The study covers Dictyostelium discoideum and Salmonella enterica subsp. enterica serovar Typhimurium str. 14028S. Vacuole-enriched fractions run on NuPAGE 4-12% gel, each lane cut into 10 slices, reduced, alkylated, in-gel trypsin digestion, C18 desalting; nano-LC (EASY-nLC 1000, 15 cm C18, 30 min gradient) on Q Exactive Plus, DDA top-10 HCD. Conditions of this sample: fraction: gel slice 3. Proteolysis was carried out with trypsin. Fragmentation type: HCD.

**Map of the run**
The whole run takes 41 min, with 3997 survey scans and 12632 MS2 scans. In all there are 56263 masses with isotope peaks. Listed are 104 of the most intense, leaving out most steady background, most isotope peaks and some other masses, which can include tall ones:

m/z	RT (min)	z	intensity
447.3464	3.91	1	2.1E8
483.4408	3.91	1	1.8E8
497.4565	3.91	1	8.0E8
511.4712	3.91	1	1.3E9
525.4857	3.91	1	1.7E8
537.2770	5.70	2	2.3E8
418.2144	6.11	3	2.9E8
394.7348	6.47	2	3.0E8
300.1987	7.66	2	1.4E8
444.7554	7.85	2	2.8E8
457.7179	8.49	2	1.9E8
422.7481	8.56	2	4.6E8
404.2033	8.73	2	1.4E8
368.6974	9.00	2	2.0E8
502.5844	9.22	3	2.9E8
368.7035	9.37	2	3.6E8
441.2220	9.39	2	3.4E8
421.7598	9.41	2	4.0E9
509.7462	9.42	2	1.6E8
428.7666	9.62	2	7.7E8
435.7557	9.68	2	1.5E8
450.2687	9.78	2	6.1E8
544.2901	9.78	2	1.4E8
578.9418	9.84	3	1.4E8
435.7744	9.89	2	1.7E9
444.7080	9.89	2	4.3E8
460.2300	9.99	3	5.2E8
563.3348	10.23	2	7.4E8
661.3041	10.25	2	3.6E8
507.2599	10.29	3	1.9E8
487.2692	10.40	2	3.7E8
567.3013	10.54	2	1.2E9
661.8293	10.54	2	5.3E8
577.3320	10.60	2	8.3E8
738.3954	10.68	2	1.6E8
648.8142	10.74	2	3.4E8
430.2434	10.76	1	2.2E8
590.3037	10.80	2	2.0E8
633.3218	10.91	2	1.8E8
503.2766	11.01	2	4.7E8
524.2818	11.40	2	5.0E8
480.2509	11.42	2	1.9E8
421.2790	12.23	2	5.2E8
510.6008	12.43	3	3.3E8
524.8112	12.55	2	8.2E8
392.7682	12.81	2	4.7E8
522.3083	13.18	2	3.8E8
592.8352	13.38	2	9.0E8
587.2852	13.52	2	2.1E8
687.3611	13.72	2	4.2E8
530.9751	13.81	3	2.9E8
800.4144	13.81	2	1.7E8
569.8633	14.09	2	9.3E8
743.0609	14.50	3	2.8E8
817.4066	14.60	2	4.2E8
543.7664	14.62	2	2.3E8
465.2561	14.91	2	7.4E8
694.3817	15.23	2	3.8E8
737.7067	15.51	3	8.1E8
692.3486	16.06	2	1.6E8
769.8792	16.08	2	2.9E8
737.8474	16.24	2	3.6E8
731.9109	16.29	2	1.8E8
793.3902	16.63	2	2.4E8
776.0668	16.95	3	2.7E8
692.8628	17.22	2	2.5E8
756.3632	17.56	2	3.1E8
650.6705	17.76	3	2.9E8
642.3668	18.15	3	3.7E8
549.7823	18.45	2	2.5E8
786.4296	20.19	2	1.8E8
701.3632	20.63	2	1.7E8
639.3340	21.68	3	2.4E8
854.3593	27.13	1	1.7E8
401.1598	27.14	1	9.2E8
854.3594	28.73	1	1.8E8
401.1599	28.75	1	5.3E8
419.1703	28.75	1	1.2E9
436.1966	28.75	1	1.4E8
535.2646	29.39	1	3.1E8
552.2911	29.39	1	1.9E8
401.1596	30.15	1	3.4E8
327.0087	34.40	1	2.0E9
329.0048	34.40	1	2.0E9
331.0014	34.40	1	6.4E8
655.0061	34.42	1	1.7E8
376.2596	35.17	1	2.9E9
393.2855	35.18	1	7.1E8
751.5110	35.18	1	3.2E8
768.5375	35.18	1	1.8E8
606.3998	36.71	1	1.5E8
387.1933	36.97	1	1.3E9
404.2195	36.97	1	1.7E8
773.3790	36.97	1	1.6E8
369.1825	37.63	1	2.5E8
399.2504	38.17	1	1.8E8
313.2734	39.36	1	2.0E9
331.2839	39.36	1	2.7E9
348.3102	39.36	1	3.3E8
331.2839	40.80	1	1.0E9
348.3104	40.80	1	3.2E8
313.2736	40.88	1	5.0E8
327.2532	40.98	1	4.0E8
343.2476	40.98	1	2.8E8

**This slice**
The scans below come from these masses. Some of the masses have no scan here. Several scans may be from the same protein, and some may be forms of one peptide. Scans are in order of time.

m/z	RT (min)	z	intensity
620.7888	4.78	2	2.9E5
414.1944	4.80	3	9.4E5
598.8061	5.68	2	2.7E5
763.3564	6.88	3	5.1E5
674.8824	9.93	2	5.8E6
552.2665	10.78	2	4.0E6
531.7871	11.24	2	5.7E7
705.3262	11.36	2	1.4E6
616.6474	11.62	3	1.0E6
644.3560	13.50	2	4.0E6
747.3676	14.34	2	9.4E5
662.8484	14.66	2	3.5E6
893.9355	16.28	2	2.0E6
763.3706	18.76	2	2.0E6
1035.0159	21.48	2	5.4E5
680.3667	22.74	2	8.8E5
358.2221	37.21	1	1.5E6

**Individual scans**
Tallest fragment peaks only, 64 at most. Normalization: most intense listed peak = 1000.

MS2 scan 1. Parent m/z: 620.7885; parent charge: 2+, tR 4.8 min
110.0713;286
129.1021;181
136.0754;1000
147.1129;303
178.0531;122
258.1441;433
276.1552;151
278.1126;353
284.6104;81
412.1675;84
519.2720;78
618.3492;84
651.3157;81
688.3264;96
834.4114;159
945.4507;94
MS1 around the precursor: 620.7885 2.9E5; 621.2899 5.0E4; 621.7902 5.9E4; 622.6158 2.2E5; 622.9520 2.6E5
Peak identities:
y1 +K: 147.1129
y2 +E: 276.1552
y4 +KD: 519.2720
y5 +V: 618.3492
y7 +SE: 834.4114
b2 +YN: 278.1126
y1-H2O: 129.1021
y2-H2O: 258.1441
y8-H2O: 945.4507
imm(Y): 136.0754
Plausible peptides:
- YNESEVKDEK	confident
Source protein: Actin-binding protein F (abpF, Q54ET6)

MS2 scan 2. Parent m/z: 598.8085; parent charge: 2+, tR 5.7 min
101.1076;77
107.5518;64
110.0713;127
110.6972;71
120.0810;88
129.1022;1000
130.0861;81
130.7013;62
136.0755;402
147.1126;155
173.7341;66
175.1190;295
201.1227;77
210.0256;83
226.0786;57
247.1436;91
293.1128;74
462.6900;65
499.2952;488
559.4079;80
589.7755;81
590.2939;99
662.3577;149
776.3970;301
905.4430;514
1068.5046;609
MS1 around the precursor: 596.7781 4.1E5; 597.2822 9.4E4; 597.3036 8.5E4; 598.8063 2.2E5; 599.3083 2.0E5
Peak identities:
y1 +R: 175.1190
y4 +PVQ: 499.2952
y5 +Y: 662.3577
y6 +N: 776.3970
y7 +E: 905.4430
y8 +Y: 1068.5046
a1: 101.1076
precursor-NH3^2+: 590.2939
int(YE): 293.1128
imm(Y): 136.0755
Plausible peptides:
- KYENYPVQR	confident
Source protein: Actin-binding protein F (abpF, Q54ET6)

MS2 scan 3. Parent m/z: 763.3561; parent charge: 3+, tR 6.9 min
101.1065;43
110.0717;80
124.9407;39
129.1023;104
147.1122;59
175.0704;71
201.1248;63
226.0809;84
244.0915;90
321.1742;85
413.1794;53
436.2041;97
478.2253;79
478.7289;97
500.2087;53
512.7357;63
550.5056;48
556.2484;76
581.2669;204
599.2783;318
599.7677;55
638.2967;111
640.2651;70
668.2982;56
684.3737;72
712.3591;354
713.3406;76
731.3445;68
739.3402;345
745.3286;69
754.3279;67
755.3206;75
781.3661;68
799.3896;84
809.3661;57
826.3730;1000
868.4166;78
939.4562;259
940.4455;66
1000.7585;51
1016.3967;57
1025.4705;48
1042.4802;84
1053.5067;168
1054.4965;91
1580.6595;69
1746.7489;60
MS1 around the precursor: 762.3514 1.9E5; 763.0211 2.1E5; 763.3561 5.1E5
Peak identities:
y1 +K: 147.1122
y3 +SS: 321.1742
y4 +D: 436.2041
y6 +TT: 638.2967
y7 +T: 739.3402
y8 +S: 826.3730
y9 +L: 939.4562
y10 +N: 1053.5067
b4: 413.1794
b5 +S: 500.2087
b6 +V: 599.2783
b7 +I: 712.3591
b8 +S: 799.3896
b15^2+: 731.3445
y1-H2O: 129.1023
y8-NH3: 809.3661
b6-H2O: 581.2669
b9-H2O: 868.4166
b10-H2O^2+: 478.2253
b11-H2O: 1042.4802
int(SS): 175.0704
int(IS): 201.1248
imm(K): 101.1065
imm(H): 110.0717
b10-H2O^2+ isotope: 478.7289
Plausible peptides:
- STHSSVISSSSSSNLSTTTDSSK via the M+1 peak	confident
Source protein: Actin-binding protein F (abpF, Q54ET6)

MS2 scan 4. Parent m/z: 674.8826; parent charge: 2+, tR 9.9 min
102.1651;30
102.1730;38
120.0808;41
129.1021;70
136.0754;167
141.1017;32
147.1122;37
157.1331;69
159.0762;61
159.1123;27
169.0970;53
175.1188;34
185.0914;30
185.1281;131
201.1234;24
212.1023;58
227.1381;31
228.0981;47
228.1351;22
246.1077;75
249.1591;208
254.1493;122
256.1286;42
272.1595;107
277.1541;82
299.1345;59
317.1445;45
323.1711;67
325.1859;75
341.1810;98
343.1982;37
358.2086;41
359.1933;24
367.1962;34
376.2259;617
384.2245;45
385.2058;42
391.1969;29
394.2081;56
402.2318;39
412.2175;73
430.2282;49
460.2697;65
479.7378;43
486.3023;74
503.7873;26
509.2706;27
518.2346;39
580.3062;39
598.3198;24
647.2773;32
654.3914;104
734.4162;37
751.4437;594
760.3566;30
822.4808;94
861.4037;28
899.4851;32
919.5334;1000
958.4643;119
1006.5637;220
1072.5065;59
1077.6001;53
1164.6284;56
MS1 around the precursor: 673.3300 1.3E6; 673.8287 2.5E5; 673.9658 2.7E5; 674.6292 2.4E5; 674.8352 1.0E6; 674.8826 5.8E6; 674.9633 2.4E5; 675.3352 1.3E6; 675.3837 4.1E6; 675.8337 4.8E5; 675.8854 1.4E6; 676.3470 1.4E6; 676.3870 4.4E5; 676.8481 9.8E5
Peak identities:
y1 +R: 175.1188
y4 +PIT: 486.3023
y6 +PA: 654.3914
y7 +P: 751.4437
y7^2+: 376.2259
y8 +A: 822.4808
y9 +P: 919.5334
y9^2+: 460.2697
y10 +S: 1006.5637
y10^2+: 503.7873
y11 +A: 1077.6001
y12 +S: 1164.6284
b2 +LA: 185.1281
b3 +S: 272.1595
b4 +A: 343.1982
b5 +S: 430.2282
b7 +PA: 598.3198
y7-NH3: 734.4162
b3-H2O: 254.1493
b4-H2O: 325.1859
b5-H2O: 412.2175
b6-H2O: 509.2706
b7-H2O: 580.3062
a2: 157.1331
a5: 402.2318
int(PA-CO): 141.1017
int(AS): 159.0762
int(PA): 169.0970
int(SP): 185.0914
int(SAS-H2O): 228.0981
int(SAS): 246.1077
int(ASP): 256.1286
int(ASAS): 317.1445
Plausible peptides:
- LASASPAPPAPITR	confident
Source protein: Actin-binding protein F (abpF, Q54ET6)

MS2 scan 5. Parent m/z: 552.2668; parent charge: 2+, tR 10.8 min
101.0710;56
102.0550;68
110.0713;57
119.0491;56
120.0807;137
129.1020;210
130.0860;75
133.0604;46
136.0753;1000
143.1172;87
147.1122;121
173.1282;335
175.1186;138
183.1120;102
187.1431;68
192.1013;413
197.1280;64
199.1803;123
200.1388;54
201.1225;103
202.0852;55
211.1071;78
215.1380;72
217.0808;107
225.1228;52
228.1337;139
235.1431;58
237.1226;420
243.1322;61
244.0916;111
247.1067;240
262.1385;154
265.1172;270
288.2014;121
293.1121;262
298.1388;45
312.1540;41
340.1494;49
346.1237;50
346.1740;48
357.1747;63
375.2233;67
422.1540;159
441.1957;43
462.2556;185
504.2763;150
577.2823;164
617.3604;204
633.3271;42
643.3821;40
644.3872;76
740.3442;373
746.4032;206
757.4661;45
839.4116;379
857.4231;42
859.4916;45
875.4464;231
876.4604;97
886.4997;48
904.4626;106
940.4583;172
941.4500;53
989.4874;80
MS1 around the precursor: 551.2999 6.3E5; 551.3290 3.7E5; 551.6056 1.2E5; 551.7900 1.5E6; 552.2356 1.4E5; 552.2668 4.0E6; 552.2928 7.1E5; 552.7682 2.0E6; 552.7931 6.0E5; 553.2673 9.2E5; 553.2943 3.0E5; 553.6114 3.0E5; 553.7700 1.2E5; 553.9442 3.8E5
Peak identities:
y1 +K: 147.1122
y2 +D: 262.1385
y3 +L: 375.2233
y4 +S: 462.2556
y5 +D: 577.2823
y6 +Y: 740.3442
y7 +V: 839.4116
y8 +T: 940.4583
b2 +YT: 265.1172
y1-H2O: 129.1020
y1-NH3: 130.0860
b2-H2O: 247.1067
b3-H2O: 346.1740
a2: 237.1226
int(TV-CO): 173.1282
int(TV-H2O): 183.1120
int(TV): 201.1225
imm(Y): 136.0753
Plausible peptides:
- YTVYDSLDK	confident
Source protein: Actin-binding protein F (abpF, Q54ET6)
Likely also present: LNEELSELR (2+), giving y1 175.1186, b2 228.1337, y2 288.2014, b3 357.1747, y4 504.2763, y5 617.3604, y6 746.4032, y7 875.4464, y8 989.4874

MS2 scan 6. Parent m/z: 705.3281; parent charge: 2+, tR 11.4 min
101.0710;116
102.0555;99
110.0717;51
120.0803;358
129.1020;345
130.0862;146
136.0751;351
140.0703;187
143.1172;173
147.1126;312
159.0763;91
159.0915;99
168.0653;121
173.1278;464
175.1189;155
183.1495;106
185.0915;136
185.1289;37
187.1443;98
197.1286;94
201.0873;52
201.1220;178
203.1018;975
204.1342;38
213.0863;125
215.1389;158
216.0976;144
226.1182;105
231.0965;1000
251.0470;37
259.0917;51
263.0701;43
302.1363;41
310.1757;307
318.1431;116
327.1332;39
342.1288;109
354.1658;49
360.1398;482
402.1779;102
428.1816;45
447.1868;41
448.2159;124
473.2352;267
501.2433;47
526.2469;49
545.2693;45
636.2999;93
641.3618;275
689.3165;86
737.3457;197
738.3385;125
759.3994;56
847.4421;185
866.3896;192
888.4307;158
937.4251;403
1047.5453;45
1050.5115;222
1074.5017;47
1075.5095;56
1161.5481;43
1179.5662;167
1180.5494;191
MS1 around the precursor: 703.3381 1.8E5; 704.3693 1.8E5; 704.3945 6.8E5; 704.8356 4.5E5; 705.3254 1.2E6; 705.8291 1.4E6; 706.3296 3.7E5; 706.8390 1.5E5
Peak identities:
y1 +K: 147.1126
y2 +Y: 310.1757
y3 +Y: 473.2352
y4 +Y: 636.2999
y5 +T: 737.3457
y6 +E: 866.3896
y8 +LA: 1050.5115
y9 +E: 1179.5662
b2 +TE: 231.0965
b3 +E: 360.1398
y1-H2O: 129.1020
y1-NH3: 130.0862
y9-H2O: 1161.5481
b2-H2O: 213.0863
b3-H2O: 342.1288
b5-H2O: 526.2469
a2: 203.1018
int(LA): 185.1289
int(AE): 201.0873
int(EE): 259.0917
int(AET): 302.1363
int(YY): 327.1332
int(TYY): 428.1816
imm(E): 102.0555
imm(Y): 136.0751
Plausible peptides:
- TEELAETYYYK	confident
Source protein: Actin-binding protein F (abpF, Q54ET6)

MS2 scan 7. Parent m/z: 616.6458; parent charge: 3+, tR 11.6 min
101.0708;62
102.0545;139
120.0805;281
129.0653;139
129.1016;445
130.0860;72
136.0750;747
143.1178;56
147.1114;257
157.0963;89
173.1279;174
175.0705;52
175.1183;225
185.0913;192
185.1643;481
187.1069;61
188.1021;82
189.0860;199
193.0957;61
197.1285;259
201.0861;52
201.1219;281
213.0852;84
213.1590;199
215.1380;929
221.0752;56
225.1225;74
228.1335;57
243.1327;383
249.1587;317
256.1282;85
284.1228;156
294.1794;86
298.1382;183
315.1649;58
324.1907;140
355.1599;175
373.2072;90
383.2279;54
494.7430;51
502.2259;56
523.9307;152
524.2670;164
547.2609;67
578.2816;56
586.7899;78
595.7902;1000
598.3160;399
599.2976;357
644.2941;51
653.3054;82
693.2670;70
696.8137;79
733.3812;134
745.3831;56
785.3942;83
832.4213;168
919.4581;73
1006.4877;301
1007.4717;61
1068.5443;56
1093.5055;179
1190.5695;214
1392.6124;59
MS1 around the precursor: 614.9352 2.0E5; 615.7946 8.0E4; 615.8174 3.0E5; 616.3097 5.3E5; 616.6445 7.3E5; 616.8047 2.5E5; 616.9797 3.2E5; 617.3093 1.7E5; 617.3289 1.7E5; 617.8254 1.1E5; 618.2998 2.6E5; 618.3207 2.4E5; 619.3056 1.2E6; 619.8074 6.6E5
Peak identities:
y1 +K: 147.1114
y2 +F: 294.1794
y6: 745.3831
y6^2+: 373.2072
y7 +S: 832.4213
y8 +S: 919.4581
y9 +S: 1006.4877
y10 +S: 1093.5055
y10^2+: 547.2609
y11 +P: 1190.5695
y11^2+: 595.7902
y12^2+ +D: 653.3054
y13 +S: 1392.6124
y13^2+: 696.8137
b2 +EI: 243.1327
y1-H2O: 129.1016
y1-NH3: 130.0860
y9-H2O^2+: 494.7430
y11-H2O^2+: 586.7899
y12-H2O^2+: 644.2941
b2-H2O: 225.1225
b3-H2O: 324.1907
a1: 102.0545
a2: 215.1380
int(PS-CO): 157.0963
int(IS-CO): 173.1279
int(SS): 175.0705
int(PS): 185.0913
int(IV-CO): 185.1643
int(IS): 201.1219
int(DP): 213.0852
int(IV): 213.1590
int(IN): 228.1335
int(SIN): 315.1649
imm(F): 120.0805
Plausible peptides:
- EIVISDPSSSSSINHFK via the M+1 peak	confident
Source protein: Actin-binding protein F (abpF, Q54ET6)

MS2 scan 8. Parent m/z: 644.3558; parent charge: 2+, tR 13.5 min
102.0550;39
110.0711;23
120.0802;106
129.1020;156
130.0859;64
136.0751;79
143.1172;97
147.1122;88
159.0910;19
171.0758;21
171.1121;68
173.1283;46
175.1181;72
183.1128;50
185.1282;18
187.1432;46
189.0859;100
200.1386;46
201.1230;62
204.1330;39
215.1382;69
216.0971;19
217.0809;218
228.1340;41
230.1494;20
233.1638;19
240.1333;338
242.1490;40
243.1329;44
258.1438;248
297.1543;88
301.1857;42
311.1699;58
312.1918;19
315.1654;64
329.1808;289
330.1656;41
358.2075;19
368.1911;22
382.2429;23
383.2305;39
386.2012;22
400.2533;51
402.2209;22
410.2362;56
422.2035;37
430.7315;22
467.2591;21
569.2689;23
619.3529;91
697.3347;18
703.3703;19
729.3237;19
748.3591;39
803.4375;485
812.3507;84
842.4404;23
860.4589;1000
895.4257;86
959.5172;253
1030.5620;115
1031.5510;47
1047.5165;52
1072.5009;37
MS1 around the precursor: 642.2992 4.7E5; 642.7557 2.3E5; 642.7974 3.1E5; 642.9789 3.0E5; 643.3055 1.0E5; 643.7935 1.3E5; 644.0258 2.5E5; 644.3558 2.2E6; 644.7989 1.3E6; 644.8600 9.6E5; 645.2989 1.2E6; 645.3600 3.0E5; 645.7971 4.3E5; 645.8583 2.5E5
Peak identities:
y1 +R: 175.1181
y5: 619.3529
y7 +PS: 803.4375
y7^2+: 402.2209
y8 +G: 860.4589
y8^2+: 430.7315
y9 +V: 959.5172
y10 +A: 1030.5620
b3 +GSI: 258.1438
b4 +A: 329.1808
y3-NH3: 358.2075
y8-H2O: 842.4404
b3-H2O: 240.1333
b4-H2O: 311.1699
b5-H2O: 410.2362
b6-H2O: 467.2591
a3: 230.1494
a4: 301.1857
int(AV-CO): 143.1172
int(AV): 171.1121
int(SI-CO): 173.1283
int(SI-H2O): 183.1128
int(IA): 185.1282
int(SI): 201.1230
int(AVG): 228.1340
imm(F): 120.0802
Plausible peptides:
- GSIAVGPSPFVTR	confident
Source protein: Actin-binding protein F (abpF, Q54ET6)
Likely also present: SEIFDQFM(ox)QK (2+), giving y1 147.1122, b2 217.0809, b3 330.1656, y3 422.2035, y4 569.2689, y5 697.3347, y6 812.3507, y8 1072.5009

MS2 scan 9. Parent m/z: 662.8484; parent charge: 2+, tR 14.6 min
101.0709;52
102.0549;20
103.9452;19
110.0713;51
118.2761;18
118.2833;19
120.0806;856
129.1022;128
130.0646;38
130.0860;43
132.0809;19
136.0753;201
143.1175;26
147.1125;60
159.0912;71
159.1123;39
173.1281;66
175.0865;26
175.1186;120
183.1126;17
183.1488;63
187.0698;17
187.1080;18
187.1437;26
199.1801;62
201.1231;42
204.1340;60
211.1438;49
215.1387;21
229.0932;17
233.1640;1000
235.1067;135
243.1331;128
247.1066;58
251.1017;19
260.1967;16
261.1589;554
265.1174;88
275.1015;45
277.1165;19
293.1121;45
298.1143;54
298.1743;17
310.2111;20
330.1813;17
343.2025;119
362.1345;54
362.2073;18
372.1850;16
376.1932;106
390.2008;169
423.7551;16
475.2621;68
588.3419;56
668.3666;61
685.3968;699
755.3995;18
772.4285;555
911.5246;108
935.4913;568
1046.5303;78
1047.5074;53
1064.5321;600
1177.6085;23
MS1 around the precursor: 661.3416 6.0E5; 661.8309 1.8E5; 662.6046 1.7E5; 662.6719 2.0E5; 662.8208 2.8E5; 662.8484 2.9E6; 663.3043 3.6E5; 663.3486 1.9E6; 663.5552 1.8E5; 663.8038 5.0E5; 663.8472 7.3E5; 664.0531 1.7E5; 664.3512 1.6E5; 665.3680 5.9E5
Peak identities:
y1 +R: 175.1186
y3 +NS: 376.1932
y4 +V: 475.2621
y5 +L: 588.3419
y6 +P: 685.3968
y6^2+: 343.2025
y7 +S: 772.4285
y8 +Y: 935.4913
y9 +E: 1064.5321
y10 +L: 1177.6085
b2 +FL: 261.1589
b3 +E: 390.2008
y6-NH3: 668.3666
y7-NH3: 755.3995
y9-NH3: 1047.5074
a2: 233.1640
a3: 362.2073
int(PL-CO): 183.1488
int(PL): 211.1438
int(LE-CO): 215.1387
int(LE): 243.1331
int(YS): 251.1017
int(EY-CO): 265.1174
int(EY-H2O): 275.1015
int(EY): 293.1121
int(SPL): 298.1743
int(PLV): 310.2111
imm(E): 102.0549
imm(F): 120.0806
imm(Y): 136.0753
Plausible peptides:
- FLEYSPLVNSR	confident
Source protein: Actin-binding protein F (abpF, Q54ET6)

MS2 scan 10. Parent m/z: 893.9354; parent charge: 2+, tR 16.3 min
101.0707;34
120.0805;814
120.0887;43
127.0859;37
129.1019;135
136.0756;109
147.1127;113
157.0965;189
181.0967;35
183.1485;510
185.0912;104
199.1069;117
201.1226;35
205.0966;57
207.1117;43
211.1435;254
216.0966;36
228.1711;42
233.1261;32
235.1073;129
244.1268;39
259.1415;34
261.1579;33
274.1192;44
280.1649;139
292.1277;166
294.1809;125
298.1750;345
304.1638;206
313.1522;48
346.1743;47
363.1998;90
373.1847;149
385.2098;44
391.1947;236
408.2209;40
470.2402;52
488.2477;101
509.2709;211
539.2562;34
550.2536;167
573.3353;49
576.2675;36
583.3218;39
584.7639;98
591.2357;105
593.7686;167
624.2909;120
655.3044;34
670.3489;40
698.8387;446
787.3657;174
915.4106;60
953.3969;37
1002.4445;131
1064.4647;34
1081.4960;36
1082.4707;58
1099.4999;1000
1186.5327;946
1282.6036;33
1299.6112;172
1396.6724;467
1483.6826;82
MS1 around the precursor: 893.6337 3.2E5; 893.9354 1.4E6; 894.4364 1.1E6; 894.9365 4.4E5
Peak identities:
y1 +K: 147.1127
y2 +F: 294.1809
y3 +N: 408.2209
y4 +T: 509.2709
y5 +D: 624.2909
y6 +Y: 787.3657
y7 +Q: 915.4106
y8 +S: 1002.4445
y9 +P: 1099.4999
y9^2+: 550.2536
y10 +S: 1186.5327
y10^2+: 593.7686
y11 +I: 1299.6112
y12 +P: 1396.6724
y12^2+: 698.8387
y13 +S: 1483.6826
b2 +VG: 157.0965
b3 +F: 304.1638
b4 +S: 391.1947
b5 +P: 488.2477
y9-H2O: 1081.4960
y9-NH3: 1082.4707
y10-H2O^2+: 584.7639
y11-NH3: 1282.6036
b4-H2O: 373.1847
b5-H2O: 470.2402
b6-H2O: 583.3218
b7-H2O: 670.3489
a2: 129.1019
a4: 363.1998
int(PI-CO): 183.1485
int(SP): 185.0912
int(IS): 201.1226
int(GF): 205.0966
int(FS-CO): 207.1117
int(PI): 211.1435
int(SQ): 216.0966
int(FS): 235.1073
int(SPI-H2O): 280.1649
int(QY): 292.1277
int(SPI): 298.1750
int(PSQYD): 591.2357
imm(Q): 101.0707
imm(F): 120.0805
imm(Y): 136.0756
Plausible peptides:
- VGFSPISPSQYDTNFK	confident
Source protein: Actin-binding protein F (abpF, Q54ET6)

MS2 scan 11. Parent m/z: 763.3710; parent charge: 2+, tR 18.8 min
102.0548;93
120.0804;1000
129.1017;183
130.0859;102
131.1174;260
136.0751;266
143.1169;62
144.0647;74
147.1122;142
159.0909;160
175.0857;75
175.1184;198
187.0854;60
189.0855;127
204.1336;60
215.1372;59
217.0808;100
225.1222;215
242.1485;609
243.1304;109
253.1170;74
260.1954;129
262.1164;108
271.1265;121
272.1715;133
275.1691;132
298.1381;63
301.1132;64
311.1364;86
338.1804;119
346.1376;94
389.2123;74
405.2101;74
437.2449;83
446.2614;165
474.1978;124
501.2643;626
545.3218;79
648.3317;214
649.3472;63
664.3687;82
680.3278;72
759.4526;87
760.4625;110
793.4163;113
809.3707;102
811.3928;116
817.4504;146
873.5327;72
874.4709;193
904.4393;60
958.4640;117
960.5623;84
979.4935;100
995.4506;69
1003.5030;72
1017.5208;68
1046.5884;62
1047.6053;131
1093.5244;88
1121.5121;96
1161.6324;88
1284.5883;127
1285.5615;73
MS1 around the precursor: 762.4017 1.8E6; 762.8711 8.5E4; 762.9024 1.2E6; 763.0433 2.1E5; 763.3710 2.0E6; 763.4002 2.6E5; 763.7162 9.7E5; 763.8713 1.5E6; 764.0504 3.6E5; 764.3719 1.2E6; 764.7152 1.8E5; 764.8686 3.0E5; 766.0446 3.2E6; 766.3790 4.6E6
Peak identities:
y1 +K: 147.1122
y2 +G: 204.1336
y3 +A: 275.1691
y5 +PE: 501.2643
y6 +F: 648.3317
y7 +Y: 811.3928
y8 +F: 958.4640
y9 +Y: 1121.5121
y10 +Y: 1284.5883
b2 +LQ: 242.1485
b3 +Y: 405.2101
y1-H2O: 129.1017
y1-NH3: 130.0859
b2-NH3: 225.1222
int(PEA): 298.1381
int(YF): 311.1364
int(YYF): 474.1978
imm(E): 102.0548
imm(F): 120.0804
imm(Y): 136.0751
Plausible peptides:
- LQYYFYFPEAGK	confident
Source protein: Actin-binding protein F (abpF, Q54ET6)

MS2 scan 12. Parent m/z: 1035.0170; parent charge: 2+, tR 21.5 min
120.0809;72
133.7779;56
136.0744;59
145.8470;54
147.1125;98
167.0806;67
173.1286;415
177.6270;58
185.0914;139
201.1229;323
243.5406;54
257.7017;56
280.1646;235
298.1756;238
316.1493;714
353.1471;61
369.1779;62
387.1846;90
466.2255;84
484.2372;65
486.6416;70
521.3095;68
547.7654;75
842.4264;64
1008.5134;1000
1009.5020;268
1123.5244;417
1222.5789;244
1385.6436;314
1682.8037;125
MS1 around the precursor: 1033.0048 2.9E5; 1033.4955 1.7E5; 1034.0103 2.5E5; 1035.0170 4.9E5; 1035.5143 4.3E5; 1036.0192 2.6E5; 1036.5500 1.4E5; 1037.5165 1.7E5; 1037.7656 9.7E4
Peak identities:
y1 +K: 147.1125
y4 +NFI: 521.3095
y8: 1008.5134
y9 +D: 1123.5244
b2 +SI: 201.1229
b3 +D: 316.1493
b4 +A: 387.1846
b5 +P: 484.2372
b4-H2O: 369.1779
b5-H2O: 466.2255
a2: 173.1286
int(PS-H2O): 167.0806
int(PS): 185.0914
int(PSI-H2O): 280.1646
int(PSI): 298.1756
imm(F): 120.0809
imm(Y): 136.0744
Plausible peptides:
- SIDAPSIYVDPFENNFIK	probable
Source protein: Actin-binding protein F (abpF, Q54ET6)

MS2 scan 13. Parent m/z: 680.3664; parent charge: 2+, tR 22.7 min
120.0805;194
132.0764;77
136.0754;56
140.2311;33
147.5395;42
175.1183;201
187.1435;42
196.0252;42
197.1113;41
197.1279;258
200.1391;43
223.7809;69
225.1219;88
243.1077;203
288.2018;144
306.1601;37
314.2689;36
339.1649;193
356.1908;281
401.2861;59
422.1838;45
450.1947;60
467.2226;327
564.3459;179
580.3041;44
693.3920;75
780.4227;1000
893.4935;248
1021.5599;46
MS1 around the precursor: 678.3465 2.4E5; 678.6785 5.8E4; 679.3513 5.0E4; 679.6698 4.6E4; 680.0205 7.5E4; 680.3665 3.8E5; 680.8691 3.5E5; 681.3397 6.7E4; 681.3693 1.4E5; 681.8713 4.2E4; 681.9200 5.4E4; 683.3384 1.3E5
Peak identities:
y1 +R: 175.1183
y2 +L: 288.2018
y3 +L: 401.2861
y4 +Y: 564.3459
y5 +E: 693.3920
y6 +S: 780.4227
y7 +I: 893.4935
y8 +Q: 1021.5599
b2 +(pyro)-QI: 225.1219
b3 +N: 339.1649
b4 +Q: 467.2226
b5 +I: 580.3041
b4-NH3: 450.1947
a2: 197.1279
int(NQ): 243.1077
int(INQ): 356.1908
imm(Y): 136.0754
Plausible peptides:
- (pyro)-QINQISEYLLR	confident
Source protein: Dolichyl-diphosphooligosaccharide--protein glycosyltransferase subunit swp1 (swp1, Q54HG9)

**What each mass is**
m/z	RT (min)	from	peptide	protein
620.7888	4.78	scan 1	YNESEVKDEK	abpF
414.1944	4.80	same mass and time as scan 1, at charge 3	YNESEVKDEK	abpF
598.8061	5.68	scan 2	KYENYPVQR	abpF
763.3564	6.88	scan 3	STHSSVISSSSSSNLSTTTDSSK via the M+1 peak	abpF
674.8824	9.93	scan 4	LASASPAPPAPITR	abpF
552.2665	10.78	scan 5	YTVYDSLDK	abpF
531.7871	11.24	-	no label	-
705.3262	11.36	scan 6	TEELAETYYYK	abpF
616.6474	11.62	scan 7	EIVISDPSSSSSINHFK via the M+1 peak	abpF
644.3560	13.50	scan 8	GSIAVGPSPFVTR	abpF
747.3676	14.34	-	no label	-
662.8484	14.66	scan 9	FLEYSPLVNSR	abpF
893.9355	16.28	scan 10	VGFSPISPSQYDTNFK	abpF
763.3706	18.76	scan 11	LQYYFYFPEAGK	abpF
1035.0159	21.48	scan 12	SIDAPSIYVDPFENNFIK	abpF
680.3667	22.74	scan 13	(pyro)-QINQISEYLLR	swp1
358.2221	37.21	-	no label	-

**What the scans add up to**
- Scans 1, 2, 3, 4, 5, 6, 7, 8, 9, 10, 11 and 12: 12 peptides of Actin-binding protein F (abpF, Q54ET6). These scans cover residues 1091-1100, 1171-1187, 1226-1234, 1356-1371, 1479-1492, 1506-1516, 1674-1686, 1700-1711, 1832-1860, 1941-1963 and 2123-2131 of its 2364 residues.